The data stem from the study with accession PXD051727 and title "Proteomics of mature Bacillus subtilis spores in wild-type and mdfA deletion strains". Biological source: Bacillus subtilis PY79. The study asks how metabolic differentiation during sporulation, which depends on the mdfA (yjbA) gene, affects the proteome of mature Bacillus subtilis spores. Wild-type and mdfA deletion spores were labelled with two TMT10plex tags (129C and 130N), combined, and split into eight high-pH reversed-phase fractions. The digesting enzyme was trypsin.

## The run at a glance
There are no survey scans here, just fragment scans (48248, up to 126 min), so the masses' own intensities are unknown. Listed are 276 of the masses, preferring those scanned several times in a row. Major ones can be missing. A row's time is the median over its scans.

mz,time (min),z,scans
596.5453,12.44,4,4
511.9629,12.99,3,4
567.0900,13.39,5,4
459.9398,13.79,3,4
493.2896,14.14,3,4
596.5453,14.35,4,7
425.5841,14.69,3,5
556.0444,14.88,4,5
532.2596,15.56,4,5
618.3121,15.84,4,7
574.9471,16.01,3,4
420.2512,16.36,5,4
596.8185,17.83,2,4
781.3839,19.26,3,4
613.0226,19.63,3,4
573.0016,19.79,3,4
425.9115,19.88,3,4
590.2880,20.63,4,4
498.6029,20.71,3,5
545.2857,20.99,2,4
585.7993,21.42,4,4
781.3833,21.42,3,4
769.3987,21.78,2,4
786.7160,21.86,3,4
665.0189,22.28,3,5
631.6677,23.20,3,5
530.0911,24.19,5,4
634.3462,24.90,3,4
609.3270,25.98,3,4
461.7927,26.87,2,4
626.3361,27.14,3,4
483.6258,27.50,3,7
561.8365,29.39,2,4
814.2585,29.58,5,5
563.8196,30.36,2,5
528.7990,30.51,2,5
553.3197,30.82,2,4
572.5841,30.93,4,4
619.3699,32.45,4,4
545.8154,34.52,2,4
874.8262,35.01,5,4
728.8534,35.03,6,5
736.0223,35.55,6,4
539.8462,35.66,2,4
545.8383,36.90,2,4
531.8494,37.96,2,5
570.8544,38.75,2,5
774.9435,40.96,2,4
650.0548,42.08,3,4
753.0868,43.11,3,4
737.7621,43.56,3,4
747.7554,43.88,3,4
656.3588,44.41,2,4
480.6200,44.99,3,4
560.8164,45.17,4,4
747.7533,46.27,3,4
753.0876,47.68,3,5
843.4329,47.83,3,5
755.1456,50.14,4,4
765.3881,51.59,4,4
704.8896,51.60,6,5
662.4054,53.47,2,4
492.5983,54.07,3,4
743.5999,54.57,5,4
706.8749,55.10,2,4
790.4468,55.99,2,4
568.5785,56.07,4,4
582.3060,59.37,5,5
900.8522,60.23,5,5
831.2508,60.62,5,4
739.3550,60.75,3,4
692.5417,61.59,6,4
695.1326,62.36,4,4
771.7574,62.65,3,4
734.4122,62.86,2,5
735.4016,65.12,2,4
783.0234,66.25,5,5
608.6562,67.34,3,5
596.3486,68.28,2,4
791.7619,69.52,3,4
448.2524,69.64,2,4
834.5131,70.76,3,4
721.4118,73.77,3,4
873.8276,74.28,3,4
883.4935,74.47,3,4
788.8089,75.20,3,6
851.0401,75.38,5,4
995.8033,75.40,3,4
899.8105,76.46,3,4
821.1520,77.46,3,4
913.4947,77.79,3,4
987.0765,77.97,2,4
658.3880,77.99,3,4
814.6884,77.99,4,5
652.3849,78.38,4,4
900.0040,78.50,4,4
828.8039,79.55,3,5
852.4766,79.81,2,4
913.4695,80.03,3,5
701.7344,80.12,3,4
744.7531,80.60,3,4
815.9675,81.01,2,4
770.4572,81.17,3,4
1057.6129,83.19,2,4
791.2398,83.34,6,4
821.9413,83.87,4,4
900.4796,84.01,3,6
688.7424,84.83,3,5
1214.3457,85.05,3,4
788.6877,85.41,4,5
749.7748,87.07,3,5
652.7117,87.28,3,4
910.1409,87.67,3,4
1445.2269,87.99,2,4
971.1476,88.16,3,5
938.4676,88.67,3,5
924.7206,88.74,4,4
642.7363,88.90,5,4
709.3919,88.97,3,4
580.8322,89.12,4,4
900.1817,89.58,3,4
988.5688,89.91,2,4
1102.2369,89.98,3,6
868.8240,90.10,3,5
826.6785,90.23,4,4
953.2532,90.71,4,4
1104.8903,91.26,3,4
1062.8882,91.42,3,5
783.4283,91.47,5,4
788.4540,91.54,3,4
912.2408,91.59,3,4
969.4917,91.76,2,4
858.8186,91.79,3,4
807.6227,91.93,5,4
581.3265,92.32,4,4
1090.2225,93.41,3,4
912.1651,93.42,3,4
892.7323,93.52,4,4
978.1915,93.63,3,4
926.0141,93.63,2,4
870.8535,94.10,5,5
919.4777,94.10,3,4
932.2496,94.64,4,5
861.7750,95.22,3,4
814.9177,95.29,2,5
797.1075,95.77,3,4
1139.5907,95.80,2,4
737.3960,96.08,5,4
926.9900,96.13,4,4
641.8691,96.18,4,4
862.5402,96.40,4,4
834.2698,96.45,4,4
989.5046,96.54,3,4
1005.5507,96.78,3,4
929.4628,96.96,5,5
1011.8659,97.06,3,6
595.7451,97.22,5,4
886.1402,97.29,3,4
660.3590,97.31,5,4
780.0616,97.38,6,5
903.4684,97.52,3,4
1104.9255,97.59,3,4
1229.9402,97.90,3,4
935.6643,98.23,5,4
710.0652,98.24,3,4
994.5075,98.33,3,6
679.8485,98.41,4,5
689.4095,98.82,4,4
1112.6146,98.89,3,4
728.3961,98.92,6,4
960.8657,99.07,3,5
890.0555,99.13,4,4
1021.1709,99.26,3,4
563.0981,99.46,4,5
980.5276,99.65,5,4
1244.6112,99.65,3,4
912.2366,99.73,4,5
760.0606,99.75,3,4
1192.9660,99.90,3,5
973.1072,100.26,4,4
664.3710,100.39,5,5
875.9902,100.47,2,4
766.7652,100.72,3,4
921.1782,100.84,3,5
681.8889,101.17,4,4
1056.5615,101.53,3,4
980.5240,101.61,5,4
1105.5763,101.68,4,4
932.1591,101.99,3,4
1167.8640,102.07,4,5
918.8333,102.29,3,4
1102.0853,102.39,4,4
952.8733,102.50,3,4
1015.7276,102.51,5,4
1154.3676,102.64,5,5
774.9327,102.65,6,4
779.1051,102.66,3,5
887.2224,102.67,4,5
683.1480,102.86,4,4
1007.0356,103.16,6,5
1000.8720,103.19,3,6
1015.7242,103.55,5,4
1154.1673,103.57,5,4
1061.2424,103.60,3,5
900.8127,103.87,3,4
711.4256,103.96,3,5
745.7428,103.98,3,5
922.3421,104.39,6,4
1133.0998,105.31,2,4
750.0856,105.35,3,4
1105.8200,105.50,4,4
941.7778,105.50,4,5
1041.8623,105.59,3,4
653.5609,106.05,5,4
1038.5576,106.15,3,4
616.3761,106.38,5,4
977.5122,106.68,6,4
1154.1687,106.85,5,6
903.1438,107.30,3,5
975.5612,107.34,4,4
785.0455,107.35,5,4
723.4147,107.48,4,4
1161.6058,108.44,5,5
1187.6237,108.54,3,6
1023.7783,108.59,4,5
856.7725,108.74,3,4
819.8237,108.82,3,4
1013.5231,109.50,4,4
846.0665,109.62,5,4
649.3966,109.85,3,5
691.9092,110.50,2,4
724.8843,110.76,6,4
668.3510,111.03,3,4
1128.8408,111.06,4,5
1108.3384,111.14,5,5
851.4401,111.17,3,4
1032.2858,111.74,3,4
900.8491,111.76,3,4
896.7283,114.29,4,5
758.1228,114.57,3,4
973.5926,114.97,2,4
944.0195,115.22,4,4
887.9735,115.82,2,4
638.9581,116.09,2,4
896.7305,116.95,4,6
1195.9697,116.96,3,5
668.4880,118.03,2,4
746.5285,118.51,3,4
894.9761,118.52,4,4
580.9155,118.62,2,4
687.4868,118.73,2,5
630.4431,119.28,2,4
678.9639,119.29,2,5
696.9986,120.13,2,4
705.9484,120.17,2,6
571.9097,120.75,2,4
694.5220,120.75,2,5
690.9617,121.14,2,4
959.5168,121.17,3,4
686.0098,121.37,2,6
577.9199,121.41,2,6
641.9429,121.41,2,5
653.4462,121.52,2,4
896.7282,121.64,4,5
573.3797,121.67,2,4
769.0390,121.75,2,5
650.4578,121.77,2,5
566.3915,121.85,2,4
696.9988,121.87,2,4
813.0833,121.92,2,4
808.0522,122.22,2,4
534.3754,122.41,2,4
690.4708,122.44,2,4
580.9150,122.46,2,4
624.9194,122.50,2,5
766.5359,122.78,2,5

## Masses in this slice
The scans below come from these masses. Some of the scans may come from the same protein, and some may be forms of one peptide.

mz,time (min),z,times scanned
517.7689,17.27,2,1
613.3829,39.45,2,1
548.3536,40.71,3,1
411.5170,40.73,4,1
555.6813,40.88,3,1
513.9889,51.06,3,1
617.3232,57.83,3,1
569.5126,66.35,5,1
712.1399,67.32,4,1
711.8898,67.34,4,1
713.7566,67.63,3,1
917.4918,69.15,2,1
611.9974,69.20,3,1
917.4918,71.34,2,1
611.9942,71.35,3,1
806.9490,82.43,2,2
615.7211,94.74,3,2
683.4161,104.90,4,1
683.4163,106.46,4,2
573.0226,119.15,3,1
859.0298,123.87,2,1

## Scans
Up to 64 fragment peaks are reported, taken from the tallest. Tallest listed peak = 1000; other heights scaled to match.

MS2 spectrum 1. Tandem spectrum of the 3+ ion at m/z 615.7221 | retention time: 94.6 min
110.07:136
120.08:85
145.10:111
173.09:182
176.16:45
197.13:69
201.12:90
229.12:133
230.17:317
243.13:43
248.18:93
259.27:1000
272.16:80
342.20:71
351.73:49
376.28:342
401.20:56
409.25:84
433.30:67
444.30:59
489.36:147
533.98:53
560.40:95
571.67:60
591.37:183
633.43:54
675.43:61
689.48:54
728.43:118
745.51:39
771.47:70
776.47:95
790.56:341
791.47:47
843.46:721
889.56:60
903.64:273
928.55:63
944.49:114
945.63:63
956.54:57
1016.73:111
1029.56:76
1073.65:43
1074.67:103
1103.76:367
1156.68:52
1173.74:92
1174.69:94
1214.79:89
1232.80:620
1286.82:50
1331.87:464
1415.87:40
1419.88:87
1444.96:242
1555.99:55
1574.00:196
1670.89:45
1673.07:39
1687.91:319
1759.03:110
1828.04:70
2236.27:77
Peptide candidates:
- TAVELVESLLGK(tmt)K(tmt), 99%
From: Arginase (rocF, P39138)
Peak assignments:
376.28 → y1
790.56 → y3
903.64 → y4
1016.73 → y5
1103.76 → y6
1232.80 → y7
1331.87 → y8
1444.96 → y9
1574.00 → y10
1673.07 → y11
173.09 → b2
272.16 → b3
401.20 → b4
1214.79 → y7-H2O
1555.99 → y10-H2O
145.10 → a2
342.20 → internal-VEL
230.17 → cleaved tag

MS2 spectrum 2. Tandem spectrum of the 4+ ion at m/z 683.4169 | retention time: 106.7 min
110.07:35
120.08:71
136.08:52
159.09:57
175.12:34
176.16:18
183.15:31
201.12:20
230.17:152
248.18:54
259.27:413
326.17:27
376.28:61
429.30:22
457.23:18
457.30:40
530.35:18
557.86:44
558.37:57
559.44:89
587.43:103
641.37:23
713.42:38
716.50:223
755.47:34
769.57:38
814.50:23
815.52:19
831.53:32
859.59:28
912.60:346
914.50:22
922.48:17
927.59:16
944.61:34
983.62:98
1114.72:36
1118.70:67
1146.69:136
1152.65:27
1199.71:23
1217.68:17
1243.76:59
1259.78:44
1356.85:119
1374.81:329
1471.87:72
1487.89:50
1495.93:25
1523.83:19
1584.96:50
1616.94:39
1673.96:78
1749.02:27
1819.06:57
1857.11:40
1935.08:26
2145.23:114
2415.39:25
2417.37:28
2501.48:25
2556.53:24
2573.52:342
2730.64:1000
Peptide candidates:
- (tmt)-K(tmt)PIDAYLDIEGIIDIAK(tmt)R, 99%
From: Pyruvate carboxylase (pyc, Q9KWU4)
Peak assignments:
175.12 → y1
716.50 → y4
831.53 → y5
944.61 → y6
1114.72 → y8
557.86 → y8 2+
1243.76 → y9
1356.85 → y10
1471.87 → y11
1584.96 → y12
1819.06 → y14
587.43 → b1
912.60 → b4
983.62 → b5
1146.69 → b6
1259.78 → b7
1374.81 → b8
1487.89 → b9
1616.94 → b10
1673.96 → b11
2556.53 → b17
814.50 → y5-NH3
927.59 → y6-NH3
559.44 → a1
769.57 → a3
1118.70 → a6
2730.64 → precursor
326.17 → internal-PID
429.30 → internal-AK(tmt)
136.08 → imm. Y
230.17 → cleaved tag
558.37 → y8 2+ iso1

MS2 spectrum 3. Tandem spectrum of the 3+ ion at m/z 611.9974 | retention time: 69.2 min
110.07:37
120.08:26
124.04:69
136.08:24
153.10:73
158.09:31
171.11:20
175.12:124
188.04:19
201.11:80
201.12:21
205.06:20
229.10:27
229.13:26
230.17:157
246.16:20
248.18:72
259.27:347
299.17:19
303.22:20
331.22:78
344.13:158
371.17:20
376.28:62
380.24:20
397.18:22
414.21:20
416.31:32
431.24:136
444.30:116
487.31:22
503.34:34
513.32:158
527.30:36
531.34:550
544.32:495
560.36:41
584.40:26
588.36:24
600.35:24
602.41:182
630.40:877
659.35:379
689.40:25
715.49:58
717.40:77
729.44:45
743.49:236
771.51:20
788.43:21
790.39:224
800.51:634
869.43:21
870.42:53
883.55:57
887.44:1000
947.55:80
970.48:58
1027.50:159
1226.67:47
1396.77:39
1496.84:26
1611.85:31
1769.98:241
Peptide candidates:
- (tmt)-TISVIGM(ox)PMDLGQAR, 99%
From: Arginase (rocF, P39138)
Peak assignments:
175.12 → y1
246.16 → y2
431.24 → y4
544.32 → y5
659.35 → y6
790.39 → y7
887.44 → y8
331.22 → b1
444.30 → b2
531.34 → b3
630.40 → b4
743.49 → b5
800.51 → b6
947.55 → b7
158.09 → y1-NH3
229.13 → y2-NH3
414.21 → y4-NH3
527.30 → y5-NH3
869.43 → y8-H2O
870.42 → y8-NH3
970.48 → y9-CH4SO
1027.50 → y10-CH4SO
513.32 → b3-H2O
883.55 → b7-CH4SO
1226.67 → b10-CH4SO
1396.77 → b12-CH4SO
303.22 → a1
416.31 → a2
503.34 → a3
602.41 → a4
715.49 → a5
171.11 → internal-IG
201.11 → internal-PM-CO
201.12 → internal-IS
205.06 → internal-GM(ox)
229.10 → internal-PM
299.17 → internal-LGQ
344.13 → internal-PMD
230.17 → cleaved tag

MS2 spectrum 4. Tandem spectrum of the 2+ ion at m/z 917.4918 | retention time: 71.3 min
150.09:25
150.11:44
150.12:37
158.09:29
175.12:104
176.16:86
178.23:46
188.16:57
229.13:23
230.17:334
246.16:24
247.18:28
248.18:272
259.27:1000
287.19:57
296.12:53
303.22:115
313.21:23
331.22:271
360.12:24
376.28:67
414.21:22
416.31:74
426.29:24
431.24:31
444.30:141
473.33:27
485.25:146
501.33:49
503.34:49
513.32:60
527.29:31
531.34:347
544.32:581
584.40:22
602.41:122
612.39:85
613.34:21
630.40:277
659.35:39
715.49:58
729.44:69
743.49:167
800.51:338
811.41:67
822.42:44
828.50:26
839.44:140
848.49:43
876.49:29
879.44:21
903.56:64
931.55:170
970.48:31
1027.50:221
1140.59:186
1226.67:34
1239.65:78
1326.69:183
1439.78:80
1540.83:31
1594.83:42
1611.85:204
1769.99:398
Same neutral mass as scan 3, in a different charge state, but 2 min later. A modification may sit on another residue here, which would move the fragments between the two sites. Recurring here: scan 3's b4, b5, b6, y1, y2, y4, y5 and y6.
Peptide candidates:
- (tmt)-TISVIGMPM(ox)DLGQAR, 95%
From: Arginase (rocF, P39138)
Peak assignments:
175.12 → y1
246.16 → y2
431.24 → y4
544.32 → y5
659.35 → y6
331.22 → b1
444.30 → b2
531.34 → b3
630.40 → b4
743.49 → b5
800.51 → b6
931.55 → b7
158.09 → y1-NH3
229.13 → y2-NH3
414.21 → y4-NH3
527.29 → y5-NH3
839.44 → y8-CH4SO
970.48 → y9-CH4SO
1027.50 → y10-CH4SO
1140.59 → y11-CH4SO
1239.65 → y12-CH4SO
1326.69 → y13-CH4SO
1439.78 → y14-CH4SO
426.29 → b2-H2O
513.32 → b3-H2O
612.39 → b4-H2O
1226.67 → b10-CH4SO
303.22 → a1
416.31 → a2
503.34 → a3
602.41 → a4
715.49 → a5
903.56 → a7
360.12 → internal-PM(ox)D
230.17 → cleaved tag

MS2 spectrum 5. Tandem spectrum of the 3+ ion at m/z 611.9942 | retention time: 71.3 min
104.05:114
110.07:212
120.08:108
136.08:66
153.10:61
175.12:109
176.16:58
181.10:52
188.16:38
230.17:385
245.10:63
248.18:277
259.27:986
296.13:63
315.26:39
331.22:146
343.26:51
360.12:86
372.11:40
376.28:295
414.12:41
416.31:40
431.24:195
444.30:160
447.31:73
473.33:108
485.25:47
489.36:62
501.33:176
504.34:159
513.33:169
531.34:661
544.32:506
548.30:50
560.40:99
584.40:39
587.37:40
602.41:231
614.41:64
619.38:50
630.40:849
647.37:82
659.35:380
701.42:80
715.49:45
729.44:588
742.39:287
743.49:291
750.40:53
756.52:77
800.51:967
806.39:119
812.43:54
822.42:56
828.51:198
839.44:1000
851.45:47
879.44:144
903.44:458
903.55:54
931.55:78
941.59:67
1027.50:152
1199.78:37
The same neutral mass as scan 4, at another charge and at about the same time. The peaks in common include that scan's b4, b5, b6, b7, y1, y4, y5 and y6.
Peptide candidates:
- (tmt)-TISVIGMPM(ox)DLGQAR, 99%
From: Arginase (rocF, P39138)
Peak assignments:
175.12 → y1
431.24 → y4
544.32 → y5
659.35 → y6
806.39 → y7
903.44 → y8
331.22 → b1
444.30 → b2
531.34 → b3
630.40 → b4
743.49 → b5
800.51 → b6
931.55 → b7
742.39 → y7-CH4SO
839.44 → y8-CH4SO
1027.50 → y10-CH4SO
513.33 → b3-H2O
416.31 → a2
602.41 → a4
715.49 → a5
903.55 → a7
245.10 → internal-PM(ox)
360.12 → internal-PM(ox)D
104.05 → imm. M
230.17 → cleaved tag
Another precursor seems to contribute: (tmt)-TGIIDVLQNM(ox)GAK(tmt) [z=3] - y1 376.28, y2 447.31, b3 501.33, y3 504.34, b4 614.41, b5 729.44, b6 828.51, b7 941.59

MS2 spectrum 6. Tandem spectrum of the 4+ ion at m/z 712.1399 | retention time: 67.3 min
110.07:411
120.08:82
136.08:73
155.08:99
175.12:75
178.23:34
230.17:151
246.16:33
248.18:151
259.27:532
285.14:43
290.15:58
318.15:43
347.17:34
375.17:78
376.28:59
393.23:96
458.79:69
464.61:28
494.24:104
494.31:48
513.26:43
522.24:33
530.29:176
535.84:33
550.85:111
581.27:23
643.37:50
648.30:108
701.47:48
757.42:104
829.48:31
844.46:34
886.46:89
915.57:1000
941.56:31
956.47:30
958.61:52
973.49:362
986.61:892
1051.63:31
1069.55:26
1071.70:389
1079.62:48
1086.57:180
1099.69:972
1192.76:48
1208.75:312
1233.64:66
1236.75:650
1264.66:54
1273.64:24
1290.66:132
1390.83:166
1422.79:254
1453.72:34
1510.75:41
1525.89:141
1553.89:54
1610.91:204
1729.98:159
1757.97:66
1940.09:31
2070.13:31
Peptide candidates:
- (tmt)-NK(tmt)VDAIHPGYGFLSENIHFAR as its M+2 isotope, 99%
From: Pyruvate carboxylase (pyc, Q9KWU4)
Peak assignments:
175.12 → y1
246.16 → y2
393.23 → y3
530.29 → y4
643.37 → y5
757.42 → y6
886.46 → y7
973.49 → y8
1086.57 → y9
1233.64 → y10
1290.66 → y11
1453.72 → y12
1510.75 → y13
701.47 → b2
915.57 → b4
986.61 → b5
1099.69 → b6
1236.75 → b7
1390.83 → b9
1553.89 → b10
1610.91 → b11
1757.97 → b12
513.26 → y4-NH3
1069.55 → y9-NH3
1273.64 → y11-NH3
1940.09 → b14-H2O
958.61 → a5
1071.70 → a6
1208.75 → a7
1525.89 → a10
1729.98 → a12
155.08 → internal-PG
285.14 → internal-HF
318.15 → internal-PGY
375.17 → internal-PGYG
522.24 → internal-PGYGF
110.07 → imm. H
120.08 → imm. F
136.08 → imm. Y
230.17 → cleaved tag

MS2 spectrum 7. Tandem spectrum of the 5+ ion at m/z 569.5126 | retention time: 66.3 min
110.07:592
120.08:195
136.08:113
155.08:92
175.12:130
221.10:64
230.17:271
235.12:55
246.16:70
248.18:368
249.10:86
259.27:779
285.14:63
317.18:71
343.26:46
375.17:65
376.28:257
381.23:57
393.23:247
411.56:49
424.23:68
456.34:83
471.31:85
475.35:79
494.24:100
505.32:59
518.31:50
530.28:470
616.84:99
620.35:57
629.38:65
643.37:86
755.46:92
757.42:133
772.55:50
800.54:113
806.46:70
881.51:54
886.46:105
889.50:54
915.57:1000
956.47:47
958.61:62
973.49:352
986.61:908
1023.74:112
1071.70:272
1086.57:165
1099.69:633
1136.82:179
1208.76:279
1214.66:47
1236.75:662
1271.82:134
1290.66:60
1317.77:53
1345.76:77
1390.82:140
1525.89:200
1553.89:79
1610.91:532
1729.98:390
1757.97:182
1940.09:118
Peptide candidates:
- (tmt)-NK(tmt)VDAIHPGYGFLSENIHFAR, 99%
From: Pyruvate carboxylase (pyc, Q9KWU4)
Peak assignments:
175.12 → y1
246.16 → y2
393.23 → y3
530.28 → y4
643.37 → y5
757.42 → y6
886.46 → y7
973.49 → y8
1086.57 → y9
1290.66 → y11
800.54 → b3
915.57 → b4
986.61 → b5
1099.69 → b6
1236.75 → b7
1390.82 → b9
1553.89 → b10
1610.91 → b11
1757.97 → b12
956.47 → y8-NH3
1940.09 → b14-H2O
772.55 → a3
958.61 → a5
1071.70 → a6
1208.76 → a7
1525.89 → a10
1729.98 → a12
155.08 → internal-PG
235.12 → internal-HP
285.14 → internal-HF
375.17 → internal-PGYG
110.07 → imm. H
120.08 → imm. F
136.08 → imm. Y
230.17 → cleaved tag

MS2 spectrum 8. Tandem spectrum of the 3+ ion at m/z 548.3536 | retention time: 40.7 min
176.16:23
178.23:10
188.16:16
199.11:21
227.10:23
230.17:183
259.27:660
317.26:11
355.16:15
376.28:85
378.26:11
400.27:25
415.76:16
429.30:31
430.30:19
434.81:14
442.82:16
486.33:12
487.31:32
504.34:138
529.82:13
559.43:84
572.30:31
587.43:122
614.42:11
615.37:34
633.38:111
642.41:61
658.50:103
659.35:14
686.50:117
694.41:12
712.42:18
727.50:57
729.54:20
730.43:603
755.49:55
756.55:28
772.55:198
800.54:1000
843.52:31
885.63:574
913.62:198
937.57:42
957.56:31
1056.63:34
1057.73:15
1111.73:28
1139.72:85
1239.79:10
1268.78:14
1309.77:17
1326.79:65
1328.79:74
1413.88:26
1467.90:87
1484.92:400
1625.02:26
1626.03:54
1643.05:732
Peptide candidates:
- (tmt)-K(tmt)VNIPEQK(tmt), 99%
From: Pyruvate carboxylase (pyc, Q9KWU4)
Peak assignments:
376.28 → y1
504.34 → y2
633.38 → y3
730.43 → y4
843.52 → y5
957.56 → y6
1056.63 → y7
587.43 → b1
686.50 → b2
800.54 → b3
913.62 → b4
1139.72 → b6
486.33 → y2-H2O
487.31 → y2-NH3
615.37 → y3-H2O
712.42 → y4-H2O
559.43 → a1
658.50 → a2
772.55 → a3
885.63 → a4
1111.73 → a6
1643.05 → precursor
199.11 → internal-PE-CO
227.10 → internal-PE
355.16 → internal-PEQ
230.17 → cleaved tag

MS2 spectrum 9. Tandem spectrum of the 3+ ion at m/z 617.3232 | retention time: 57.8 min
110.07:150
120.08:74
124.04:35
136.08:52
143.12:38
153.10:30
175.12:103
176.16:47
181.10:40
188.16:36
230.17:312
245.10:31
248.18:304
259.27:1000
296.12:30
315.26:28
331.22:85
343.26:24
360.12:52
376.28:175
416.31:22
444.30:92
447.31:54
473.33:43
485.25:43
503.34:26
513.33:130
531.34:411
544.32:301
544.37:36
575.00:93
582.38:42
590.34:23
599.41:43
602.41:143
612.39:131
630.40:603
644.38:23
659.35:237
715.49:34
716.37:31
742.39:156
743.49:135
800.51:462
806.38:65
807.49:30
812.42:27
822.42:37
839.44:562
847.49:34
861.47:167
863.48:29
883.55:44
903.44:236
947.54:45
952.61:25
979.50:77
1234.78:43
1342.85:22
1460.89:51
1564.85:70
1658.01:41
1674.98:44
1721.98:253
Against scan 3, the neutral mass is about 15.98 Da heavier. Shared peaks include scan 3's b3, b4, b5, b6, b7, y1, y5 and y6. Shifted by that mass: scan 3's y7 to 806.38, y8 to 903.44.
Peptide candidates:
- (tmt)-TISVIGM(ox)PM(ox)DLGQAR, 90%
From: Arginase (rocF, P39138)
Peak assignments:
175.12 → y1
544.32 → y5
659.35 → y6
806.38 → y7
903.44 → y8
331.22 → b1
444.30 → b2
531.34 → b3
630.40 → b4
743.49 → b5
800.51 → b6
947.54 → b7
742.39 → y7-CH4SO
839.44 → y8-CH4SO
513.33 → b3-H2O
612.39 → b4-H2O
883.55 → b7-CH4SO
416.31 → a2
503.34 → a3
602.41 → a4
715.49 → a5
360.12 → internal-PM(ox)D
230.17 → cleaved tag

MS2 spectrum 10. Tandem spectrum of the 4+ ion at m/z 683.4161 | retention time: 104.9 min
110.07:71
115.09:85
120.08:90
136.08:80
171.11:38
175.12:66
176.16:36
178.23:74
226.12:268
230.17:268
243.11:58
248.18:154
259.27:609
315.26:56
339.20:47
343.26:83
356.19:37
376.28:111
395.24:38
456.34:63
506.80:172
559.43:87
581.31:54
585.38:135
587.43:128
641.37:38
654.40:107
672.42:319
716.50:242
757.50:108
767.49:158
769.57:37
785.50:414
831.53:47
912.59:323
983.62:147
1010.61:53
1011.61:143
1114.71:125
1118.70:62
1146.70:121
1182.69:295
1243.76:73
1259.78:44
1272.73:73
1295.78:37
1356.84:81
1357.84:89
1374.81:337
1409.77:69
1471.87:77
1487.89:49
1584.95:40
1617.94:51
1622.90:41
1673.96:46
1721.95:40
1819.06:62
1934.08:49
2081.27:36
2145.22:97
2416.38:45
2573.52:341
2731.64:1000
The same precursor as scan 2, but 2 min earlier. The peaks in common include scan 2's y4, y5, y8, y9, y10, y11, y12 and y14.
Peptide candidates:
- (tmt)-K(tmt)PIDAYLDIEGIIDIAK(tmt)R, 99%
From: Pyruvate carboxylase (pyc, Q9KWU4)
Peak assignments:
175.12 → y1
716.50 → y4
831.53 → y5
1114.71 → y8
1243.76 → y9
1356.84 → y10
1471.87 → y11
1584.95 → y12
1819.06 → y14
1934.08 → y15
587.43 → b1
912.59 → b4
983.62 → b5
1146.70 → b6
1259.78 → b7
1374.81 → b8
1487.89 → b9
1673.96 → b11
559.43 → a1
769.57 → a3
1118.70 → a6
136.08 → imm. Y
230.17 → cleaved tag
1357.84 → y10 iso1

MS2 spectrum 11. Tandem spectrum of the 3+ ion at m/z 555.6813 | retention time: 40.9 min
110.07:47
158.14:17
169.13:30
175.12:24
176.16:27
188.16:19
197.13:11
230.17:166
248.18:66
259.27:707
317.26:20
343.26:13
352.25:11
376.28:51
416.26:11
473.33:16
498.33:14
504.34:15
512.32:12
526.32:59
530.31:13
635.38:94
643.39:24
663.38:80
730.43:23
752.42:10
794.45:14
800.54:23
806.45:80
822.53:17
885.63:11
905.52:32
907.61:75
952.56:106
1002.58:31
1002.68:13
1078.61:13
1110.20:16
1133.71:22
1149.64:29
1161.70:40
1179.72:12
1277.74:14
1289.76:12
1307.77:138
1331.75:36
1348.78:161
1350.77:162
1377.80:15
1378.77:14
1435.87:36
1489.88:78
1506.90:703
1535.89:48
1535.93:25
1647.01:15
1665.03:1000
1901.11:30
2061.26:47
Peptide candidates:
- (tmt)-K(tmt)VNIPEQK(tmt) and a sodium ion in place of a proton (+21.982 Da), position not fixed by the fragments, 40%
From: Pyruvate carboxylase (pyc, Q9KWU4), if the peptide is right
Peak assignments:
376.28 → y1
504.34 → y2
752.42 → y4
1078.61 → y7
800.54 → b3
1161.70 → b6
1289.76 → b7
1133.71 → a6
1665.03 → precursor
230.17 → cleaved tag

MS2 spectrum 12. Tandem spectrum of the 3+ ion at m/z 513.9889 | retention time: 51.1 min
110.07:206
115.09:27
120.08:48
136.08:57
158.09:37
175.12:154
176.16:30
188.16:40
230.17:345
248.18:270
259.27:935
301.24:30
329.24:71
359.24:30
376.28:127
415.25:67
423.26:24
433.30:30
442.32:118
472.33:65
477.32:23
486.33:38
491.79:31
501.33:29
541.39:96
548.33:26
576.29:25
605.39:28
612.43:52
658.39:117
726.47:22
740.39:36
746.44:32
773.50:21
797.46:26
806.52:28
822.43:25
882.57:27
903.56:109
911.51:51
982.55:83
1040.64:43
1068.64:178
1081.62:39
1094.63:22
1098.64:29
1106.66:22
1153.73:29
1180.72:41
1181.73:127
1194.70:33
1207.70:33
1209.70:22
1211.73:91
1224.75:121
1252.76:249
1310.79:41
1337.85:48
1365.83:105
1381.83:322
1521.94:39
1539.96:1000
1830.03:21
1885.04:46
Peptide candidates:
- (tmt)-VLVANRGEIAIR, 99%
From: Pyruvate carboxylase (pyc, Q9KWU4)
Peak assignments:
175.12 → y1
359.24 → y3
472.33 → y4
658.39 → y6
1098.64 → y10
1211.73 → y11
329.24 → b1
442.32 → b2
541.39 → b3
612.43 → b4
726.47 → b5
882.57 → b6
1068.64 → b8
1181.73 → b9
1252.76 → b10
158.09 → y1-NH3
797.46 → y7-NH3
911.51 → y8-NH3
982.55 → y9-NH3
1081.62 → y10-NH3
1194.70 → y11-NH3
301.24 → a1
1040.64 → a8
1153.73 → a9
1539.96 → precursor
230.17 → cleaved tag

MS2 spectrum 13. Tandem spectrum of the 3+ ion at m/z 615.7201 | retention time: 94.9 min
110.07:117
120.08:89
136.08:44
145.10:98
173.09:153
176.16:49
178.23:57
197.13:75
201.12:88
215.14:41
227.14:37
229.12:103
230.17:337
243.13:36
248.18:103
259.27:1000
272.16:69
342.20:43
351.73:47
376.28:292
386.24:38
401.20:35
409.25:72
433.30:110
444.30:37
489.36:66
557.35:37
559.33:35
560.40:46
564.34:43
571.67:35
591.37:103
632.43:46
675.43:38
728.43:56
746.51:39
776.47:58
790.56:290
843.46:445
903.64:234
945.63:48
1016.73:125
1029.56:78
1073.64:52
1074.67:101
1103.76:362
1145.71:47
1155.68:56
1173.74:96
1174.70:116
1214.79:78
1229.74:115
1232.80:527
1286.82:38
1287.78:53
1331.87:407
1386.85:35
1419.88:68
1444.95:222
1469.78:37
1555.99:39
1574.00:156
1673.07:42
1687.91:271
The same precursor as scan 1 and at about the same time. Recurring here: that scan's y4, y5, y6, y7, y8, y9, y10 and y11.
Peptide candidates:
- TAVELVESLLGK(tmt)K(tmt), 99%
From: Arginase (rocF, P39138)
Peak assignments:
376.28 → y1
790.56 → y3
903.64 → y4
1016.73 → y5
1103.76 → y6
1232.80 → y7
1331.87 → y8
1444.95 → y9
1574.00 → y10
1673.07 → y11
173.09 → b2
272.16 → b3
401.20 → b4
1214.79 → y7-H2O
1555.99 → y10-H2O
145.10 → a2
342.20 → internal-VEL
230.17 → cleaved tag

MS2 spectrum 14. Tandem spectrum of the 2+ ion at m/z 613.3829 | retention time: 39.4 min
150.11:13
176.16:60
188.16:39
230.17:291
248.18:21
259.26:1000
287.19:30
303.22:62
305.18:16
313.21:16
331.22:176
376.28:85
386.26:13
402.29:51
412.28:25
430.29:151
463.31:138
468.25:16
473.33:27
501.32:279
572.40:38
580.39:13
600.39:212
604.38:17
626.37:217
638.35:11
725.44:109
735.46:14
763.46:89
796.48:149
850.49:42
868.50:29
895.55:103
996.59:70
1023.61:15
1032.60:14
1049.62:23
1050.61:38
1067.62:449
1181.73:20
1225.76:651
Peptide candidates:
- (tmt)-TVAVYSK(tmt), 99%
From: Pyruvate carboxylase (pyc, Q9KWU4)
Peak assignments:
376.28 → y1
463.31 → y2
626.37 → y3
725.44 → y4
796.48 → y5
895.55 → y6
331.22 → b1
430.29 → b2
501.32 → b3
600.39 → b4
763.46 → b5
850.49 → b6
412.28 → b2-H2O
303.22 → a1
402.29 → a2
473.33 → a3
572.40 → a4
735.46 → a5
604.38 → precursor-H2O 2+
1225.76 → precursor
230.17 → cleaved tag

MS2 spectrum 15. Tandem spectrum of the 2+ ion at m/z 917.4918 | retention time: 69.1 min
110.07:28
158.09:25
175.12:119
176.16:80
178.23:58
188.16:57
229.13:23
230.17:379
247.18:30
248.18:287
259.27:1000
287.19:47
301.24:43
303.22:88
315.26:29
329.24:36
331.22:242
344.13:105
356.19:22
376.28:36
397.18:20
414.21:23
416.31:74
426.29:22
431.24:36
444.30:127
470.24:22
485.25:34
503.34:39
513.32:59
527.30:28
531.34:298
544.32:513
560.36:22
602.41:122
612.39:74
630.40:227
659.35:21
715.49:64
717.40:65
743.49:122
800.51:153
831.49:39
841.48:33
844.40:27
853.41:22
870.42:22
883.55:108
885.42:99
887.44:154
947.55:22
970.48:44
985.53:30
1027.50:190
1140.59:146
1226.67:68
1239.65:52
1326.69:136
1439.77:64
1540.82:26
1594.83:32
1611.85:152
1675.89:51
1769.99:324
The same precursor as scan 4, but 2 min earlier. A modification may sit on another residue here, which would move the fragments between the two sites. Recurring here: scan 4's b3, b4, b5, b6, y1, y4, y5 and y6.
Peptide candidates:
- (tmt)-TISVIGM(ox)PMDLGQAR, 99%
From: Arginase (rocF, P39138)
Peak assignments:
175.12 → y1
431.24 → y4
544.32 → y5
659.35 → y6
887.44 → y8
331.22 → b1
444.30 → b2
531.34 → b3
630.40 → b4
743.49 → b5
800.51 → b6
947.55 → b7
158.09 → y1-NH3
229.13 → y2-NH3
414.21 → y4-NH3
527.30 → y5-NH3
870.42 → y8-NH3
970.48 → y9-CH4SO
1027.50 → y10-CH4SO
1140.59 → y11-CH4SO
1239.65 → y12-CH4SO
1326.69 → y13-CH4SO
1439.77 → y14-CH4SO
426.29 → b2-H2O
513.32 → b3-H2O
612.39 → b4-H2O
883.55 → b7-CH4SO
1226.67 → b10-CH4SO
303.22 → a1
416.31 → a2
503.34 → a3
602.41 → a4
715.49 → a5
344.13 → internal-PMD
230.17 → cleaved tag

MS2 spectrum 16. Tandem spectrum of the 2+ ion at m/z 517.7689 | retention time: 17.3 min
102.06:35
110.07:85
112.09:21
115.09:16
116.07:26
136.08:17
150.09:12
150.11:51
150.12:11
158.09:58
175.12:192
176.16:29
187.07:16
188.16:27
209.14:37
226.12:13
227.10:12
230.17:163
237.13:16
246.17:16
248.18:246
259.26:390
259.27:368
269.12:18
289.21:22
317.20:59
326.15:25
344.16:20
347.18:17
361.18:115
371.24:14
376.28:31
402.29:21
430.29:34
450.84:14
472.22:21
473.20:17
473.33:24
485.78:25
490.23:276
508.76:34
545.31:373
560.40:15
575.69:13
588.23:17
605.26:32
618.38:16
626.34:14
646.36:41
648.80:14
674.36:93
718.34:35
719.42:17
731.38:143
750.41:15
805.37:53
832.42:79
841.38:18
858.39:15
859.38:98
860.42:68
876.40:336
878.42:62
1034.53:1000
Peptide candidates:
- (tmt)-SLDEGER, 99%
From: Arginase (rocF, P39138)
Peak assignments:
175.12 → y1
361.18 → y3
490.23 → y4
605.26 → y5
718.34 → y6
317.20 → b1
430.29 → b2
545.31 → b3
674.36 → b4
731.38 → b5
860.42 → b6
158.09 → y1-NH3
344.16 → y3-NH3
472.22 → y4-H2O
473.20 → y4-NH3
588.23 → y5-NH3
289.21 → a1
402.29 → a2
646.36 → a4
832.42 → a6
508.76 → precursor-H2O 2+
1034.53 → precursor
102.06 → imm. E
112.09 → imm. R-NH3
230.17 → cleaved tag

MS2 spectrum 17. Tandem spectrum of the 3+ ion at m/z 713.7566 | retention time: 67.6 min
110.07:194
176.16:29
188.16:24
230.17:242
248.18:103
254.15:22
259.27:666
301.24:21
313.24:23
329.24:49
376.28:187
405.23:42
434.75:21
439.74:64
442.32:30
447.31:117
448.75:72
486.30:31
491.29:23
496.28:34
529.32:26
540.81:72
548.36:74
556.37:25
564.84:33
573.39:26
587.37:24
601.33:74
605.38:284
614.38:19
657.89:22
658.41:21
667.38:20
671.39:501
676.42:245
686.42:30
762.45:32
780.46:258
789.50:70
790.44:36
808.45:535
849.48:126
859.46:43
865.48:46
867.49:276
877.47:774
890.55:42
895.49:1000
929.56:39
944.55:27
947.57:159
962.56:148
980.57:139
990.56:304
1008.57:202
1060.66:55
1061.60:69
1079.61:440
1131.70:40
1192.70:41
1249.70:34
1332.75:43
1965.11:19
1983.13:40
Peptide candidates:
- (tmt)-VLGGDHSIAIGTLAGTAK(tmt), 99%
From: Arginase (rocF, P39138)
Peak assignments:
376.28 → y1
447.31 → y2
548.36 → y3
605.38 → y4
676.42 → y5
789.50 → y6
890.55 → y7
947.57 → y8
1060.66 → y9
1131.70 → y10
849.48 → y16 2+
329.24 → b1
442.32 → b2
556.37 → b4
671.39 → b5
808.45 → b6
895.49 → b7
1008.57 → b8
1079.61 → b9
1192.70 → b10
1249.70 → b11
587.37 → y4-H2O
658.41 → y5-H2O
929.56 → y8-H2O
614.38 → y11-NH3 2+
657.89 → y12-NH3 2+
790.44 → b6-H2O
877.47 → b7-H2O
990.56 → b8-H2O
1061.60 → b9-H2O
1332.75 → b12-H2O
301.24 → a1
780.46 → a6
867.49 → a7
110.07 → imm. H
230.17 → cleaved tag

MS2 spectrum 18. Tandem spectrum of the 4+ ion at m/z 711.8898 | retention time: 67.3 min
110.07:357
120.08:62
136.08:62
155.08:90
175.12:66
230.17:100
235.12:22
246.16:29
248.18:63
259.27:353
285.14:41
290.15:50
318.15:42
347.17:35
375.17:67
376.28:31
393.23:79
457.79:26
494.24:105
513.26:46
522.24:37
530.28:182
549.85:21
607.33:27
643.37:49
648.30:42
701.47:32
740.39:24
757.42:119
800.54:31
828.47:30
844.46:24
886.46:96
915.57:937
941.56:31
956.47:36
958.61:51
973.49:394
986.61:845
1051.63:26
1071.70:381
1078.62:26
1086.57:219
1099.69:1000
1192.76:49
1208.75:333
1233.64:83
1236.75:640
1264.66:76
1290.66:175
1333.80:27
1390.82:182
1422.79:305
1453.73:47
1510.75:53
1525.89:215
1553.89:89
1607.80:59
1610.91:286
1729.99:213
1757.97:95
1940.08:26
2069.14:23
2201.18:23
Peptide candidates:
- (tmt)-NK(tmt)VDAIHPGYGFLSENIHFAR as its M+1 isotope, 99%
From: Pyruvate carboxylase (pyc, Q9KWU4)
Peak assignments:
175.12 → y1
246.16 → y2
393.23 → y3
530.28 → y4
643.37 → y5
757.42 → y6
886.46 → y7
973.49 → y8
1086.57 → y9
1233.64 → y10
1290.66 → y11
1453.73 → y12
1510.75 → y13
1607.80 → y14
701.47 → b2
800.54 → b3
915.57 → b4
986.61 → b5
1099.69 → b6
1236.75 → b7
1333.80 → b8
1390.82 → b9
1553.89 → b10
1610.91 → b11
1757.97 → b12
2201.18 → b16
513.26 → y4-NH3
740.39 → y6-NH3
956.47 → y8-NH3
1940.08 → b14-H2O
2069.14 → b15-H2O
958.61 → a5
1071.70 → a6
1208.75 → a7
1525.89 → a10
1729.99 → a12
155.08 → internal-PG
235.12 → internal-HP
285.14 → internal-HF
318.15 → internal-PGY
375.17 → internal-PGYG
522.24 → internal-PGYGF
110.07 → imm. H
120.08 → imm. F
136.08 → imm. Y
230.17 → cleaved tag

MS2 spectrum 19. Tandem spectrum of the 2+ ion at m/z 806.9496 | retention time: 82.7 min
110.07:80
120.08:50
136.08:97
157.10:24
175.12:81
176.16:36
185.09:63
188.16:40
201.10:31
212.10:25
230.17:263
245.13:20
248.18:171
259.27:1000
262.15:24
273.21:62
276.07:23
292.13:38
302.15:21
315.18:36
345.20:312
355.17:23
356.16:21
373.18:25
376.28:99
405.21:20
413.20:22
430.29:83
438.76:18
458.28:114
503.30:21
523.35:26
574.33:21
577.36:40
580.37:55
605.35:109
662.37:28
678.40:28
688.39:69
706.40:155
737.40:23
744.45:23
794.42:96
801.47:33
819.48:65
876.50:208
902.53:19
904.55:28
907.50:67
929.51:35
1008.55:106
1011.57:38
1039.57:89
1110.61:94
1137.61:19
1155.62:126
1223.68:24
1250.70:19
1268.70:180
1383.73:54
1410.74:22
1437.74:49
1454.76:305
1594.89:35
Peptide candidates:
- (tmt)-DIFTIGYAIQSR, 99%
From: Pyruvate carboxylase (pyc, Q9KWU4)
Peak assignments:
175.12 → y1
262.15 → y2
503.30 → y4
574.33 → y5
737.40 → y6
794.42 → y7
907.50 → y8
1008.55 → y9
1155.62 → y10
1268.70 → y11
345.20 → b1
458.28 → b2
605.35 → b3
706.40 → b4
819.48 → b5
876.50 → b6
1039.57 → b7
1110.61 → b8
245.13 → y2-NH3
373.18 → y3-NH3
1137.61 → y10-H2O
1250.70 → y11-H2O
688.39 → b4-H2O
801.47 → b5-H2O
430.29 → a2
577.36 → a3
678.40 → a4
1011.57 → a7
292.13 → internal-GYA
405.21 → internal-IGYA
120.08 → imm. F
136.08 → imm. Y
230.17 → cleaved tag

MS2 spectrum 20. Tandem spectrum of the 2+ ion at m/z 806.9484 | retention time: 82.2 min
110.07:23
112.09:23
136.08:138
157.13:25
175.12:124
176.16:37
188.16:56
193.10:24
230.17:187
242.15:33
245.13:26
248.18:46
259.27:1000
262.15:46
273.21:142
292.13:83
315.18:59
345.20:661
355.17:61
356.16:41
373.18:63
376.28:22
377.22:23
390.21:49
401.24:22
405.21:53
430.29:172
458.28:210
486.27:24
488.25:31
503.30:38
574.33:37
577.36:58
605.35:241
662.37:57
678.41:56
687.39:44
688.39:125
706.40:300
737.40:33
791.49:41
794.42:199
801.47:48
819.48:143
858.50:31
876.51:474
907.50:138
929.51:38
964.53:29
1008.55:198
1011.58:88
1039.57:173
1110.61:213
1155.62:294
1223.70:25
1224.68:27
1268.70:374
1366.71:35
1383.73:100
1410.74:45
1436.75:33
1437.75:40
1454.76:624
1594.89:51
Same precursor as scan 19. Shared peaks include scan 19's y4, y5, y6, y7, y8, y9, y10 and y11.
Peptide candidates:
- (tmt)-DIFTIGYAIQSR, 99%
From: Pyruvate carboxylase (pyc, Q9KWU4)
Peak assignments:
175.12 → y1
262.15 → y2
390.21 → y3
503.30 → y4
574.33 → y5
737.40 → y6
794.42 → y7
907.50 → y8
1008.55 → y9
1155.62 → y10
1268.70 → y11
345.20 → b1
458.28 → b2
605.35 → b3
706.40 → b4
819.48 → b5
876.51 → b6
1039.57 → b7
1110.61 → b8
1223.70 → b9
245.13 → y2-NH3
373.18 → y3-NH3
486.27 → y4-NH3
688.39 → b4-H2O
801.47 → b5-H2O
858.50 → b6-H2O
430.29 → a2
577.36 → a3
678.41 → a4
791.49 → a5
1011.58 → a7
242.15 → internal-IQ
292.13 → internal-GYA
405.21 → internal-IGYA
112.09 → imm. R-NH3
136.08 → imm. Y
230.17 → cleaved tag

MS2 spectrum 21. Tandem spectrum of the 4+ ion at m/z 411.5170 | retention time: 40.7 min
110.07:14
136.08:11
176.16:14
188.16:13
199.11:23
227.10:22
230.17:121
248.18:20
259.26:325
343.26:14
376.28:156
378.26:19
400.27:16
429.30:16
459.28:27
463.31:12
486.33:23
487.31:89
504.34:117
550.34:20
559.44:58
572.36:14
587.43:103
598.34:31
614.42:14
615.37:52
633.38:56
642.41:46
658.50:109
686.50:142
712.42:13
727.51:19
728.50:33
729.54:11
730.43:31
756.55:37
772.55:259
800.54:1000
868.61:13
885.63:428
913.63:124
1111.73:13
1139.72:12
Same neutral mass as scan 8, at another charge and at about the same time. The peaks in common include that scan's b2, b3, b4, b6, y1, y2, y3 and y4.
Peptide candidates:
- (tmt)-K(tmt)VNIPEQK(tmt), 99%
From: Pyruvate carboxylase (pyc, Q9KWU4)
Peak assignments:
376.28 → y1
504.34 → y2
633.38 → y3
730.43 → y4
587.43 → b1
686.50 → b2
800.54 → b3
913.63 → b4
1139.72 → b6
486.33 → y2-H2O
487.31 → y2-NH3
615.37 → y3-H2O
712.42 → y4-H2O
559.44 → a1
658.50 → a2
772.55 → a3
885.63 → a4
1111.73 → a6
199.11 → internal-PE-CO
227.10 → internal-PE
230.17 → cleaved tag

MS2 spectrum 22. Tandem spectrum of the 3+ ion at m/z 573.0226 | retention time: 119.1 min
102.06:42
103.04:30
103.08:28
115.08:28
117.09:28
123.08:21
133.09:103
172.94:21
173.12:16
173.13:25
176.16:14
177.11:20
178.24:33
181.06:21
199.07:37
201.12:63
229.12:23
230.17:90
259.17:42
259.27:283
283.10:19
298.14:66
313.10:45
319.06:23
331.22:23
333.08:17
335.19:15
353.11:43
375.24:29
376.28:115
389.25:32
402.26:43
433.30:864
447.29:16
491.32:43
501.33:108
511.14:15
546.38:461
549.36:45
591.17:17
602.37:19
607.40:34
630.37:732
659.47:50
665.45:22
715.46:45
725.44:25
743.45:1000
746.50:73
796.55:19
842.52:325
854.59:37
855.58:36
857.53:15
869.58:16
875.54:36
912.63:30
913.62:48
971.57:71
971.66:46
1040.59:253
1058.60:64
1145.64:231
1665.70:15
Peptide candidates:
- (tmt)-TAVELVESLLGK(tmt), 99%
From: Arginase (rocF, P39138)
Peak assignments:
376.28 → y1
433.30 → y2
546.38 → y3
659.47 → y4
746.50 → y5
875.54 → y6
331.22 → b1
402.26 → b2
501.33 → b3
630.37 → b4
743.45 → b5
842.52 → b6
971.57 → b7
1058.60 → b8
857.53 → y6-H2O
725.44 → b5-H2O
1040.59 → b8-H2O
602.37 → a4
715.46 → a5
173.13 → internal-SL-CO
201.12 → internal-SL
229.12 → internal-VE
102.06 → imm. E
230.17 → cleaved tag

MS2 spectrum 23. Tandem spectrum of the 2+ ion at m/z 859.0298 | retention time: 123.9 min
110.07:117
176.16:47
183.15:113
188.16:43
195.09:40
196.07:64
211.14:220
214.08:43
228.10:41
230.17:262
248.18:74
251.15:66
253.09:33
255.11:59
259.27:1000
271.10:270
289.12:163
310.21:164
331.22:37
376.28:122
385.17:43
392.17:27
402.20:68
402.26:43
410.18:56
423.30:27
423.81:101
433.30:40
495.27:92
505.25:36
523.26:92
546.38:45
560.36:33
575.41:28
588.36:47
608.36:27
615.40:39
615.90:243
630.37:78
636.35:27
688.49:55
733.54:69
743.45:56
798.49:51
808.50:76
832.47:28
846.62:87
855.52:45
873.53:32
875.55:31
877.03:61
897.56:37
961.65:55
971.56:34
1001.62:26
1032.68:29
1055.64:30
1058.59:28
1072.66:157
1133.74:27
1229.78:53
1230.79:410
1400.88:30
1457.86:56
The same neutral mass as scan 22, at another charge, but 5 min later. The peaks in common include that scan's b4, b5, b7, b8, y1, y2, y3 and y6.
Peptide candidates:
- (tmt)-TAVELVESLLGK(tmt), 90%
From: Arginase (rocF, P39138)
Peak assignments:
376.28 → y1
433.30 → y2
546.38 → y3
875.55 → y6
331.22 → b1
402.26 → b2
630.37 → b4
743.45 → b5
971.56 → b7
1058.59 → b8
230.17 → cleaved tag

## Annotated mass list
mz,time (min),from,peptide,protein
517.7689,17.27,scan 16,(tmt)-SLDEGER,rocF
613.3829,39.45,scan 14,(tmt)-TVAVYSK(tmt),pyc
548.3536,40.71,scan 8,(tmt)-K(tmt)VNIPEQK(tmt),pyc
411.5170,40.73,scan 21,(tmt)-K(tmt)VNIPEQK(tmt),pyc
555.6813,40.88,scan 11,(tmt)-K(tmt)VNIPEQK(tmt) with a sodium ion in place of a proton (+21.982 Da) (unlocalised) (only a guess),"pyc, if the peptide is right"
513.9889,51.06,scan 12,(tmt)-VLVANRGEIAIR,pyc
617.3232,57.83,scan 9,(tmt)-TISVIGM(ox)PM(ox)DLGQAR,rocF
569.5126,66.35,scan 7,(tmt)-NK(tmt)VDAIHPGYGFLSENIHFAR,pyc
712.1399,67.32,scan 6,(tmt)-NK(tmt)VDAIHPGYGFLSENIHFAR as its M+2 isotope,pyc
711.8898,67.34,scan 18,(tmt)-NK(tmt)VDAIHPGYGFLSENIHFAR as its M+1 isotope,pyc
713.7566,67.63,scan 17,(tmt)-VLGGDHSIAIGTLAGTAK(tmt),rocF
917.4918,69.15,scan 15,(tmt)-TISVIGM(ox)PMDLGQAR,rocF
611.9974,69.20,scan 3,(tmt)-TISVIGM(ox)PMDLGQAR,rocF
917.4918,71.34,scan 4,(tmt)-TISVIGMPM(ox)DLGQAR,rocF
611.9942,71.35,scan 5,(tmt)-TISVIGMPM(ox)DLGQAR,rocF
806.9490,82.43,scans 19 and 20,(tmt)-DIFTIGYAIQSR,pyc
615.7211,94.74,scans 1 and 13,TAVELVESLLGK(tmt)K(tmt),rocF
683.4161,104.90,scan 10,(tmt)-K(tmt)PIDAYLDIEGIIDIAK(tmt)R,pyc
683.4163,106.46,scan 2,(tmt)-K(tmt)PIDAYLDIEGIIDIAK(tmt)R,pyc
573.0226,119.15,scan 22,(tmt)-TAVELVESLLGK(tmt),rocF
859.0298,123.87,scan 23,(tmt)-TAVELVESLLGK(tmt),rocF

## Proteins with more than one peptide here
- Scans 1, 3, 4, 5, 9, 13, 15, 16, 17, 22 and 23: 5 peptides of Arginase (rocF, P39138). These scans cover residues 4-18, 92-109, 174-180 and 282-294 of its 296 residues.
- Scans 2, 6, 7, 8, 10, 12, 14, 18, 19, 20 and 21: 6 peptides of Pyruvate carboxylase (pyc, Q9KWU4). These scans cover residues 9-20, 32-38, 60-98 and 329-348 of its 1148 residues. Scan 11 may belong here too.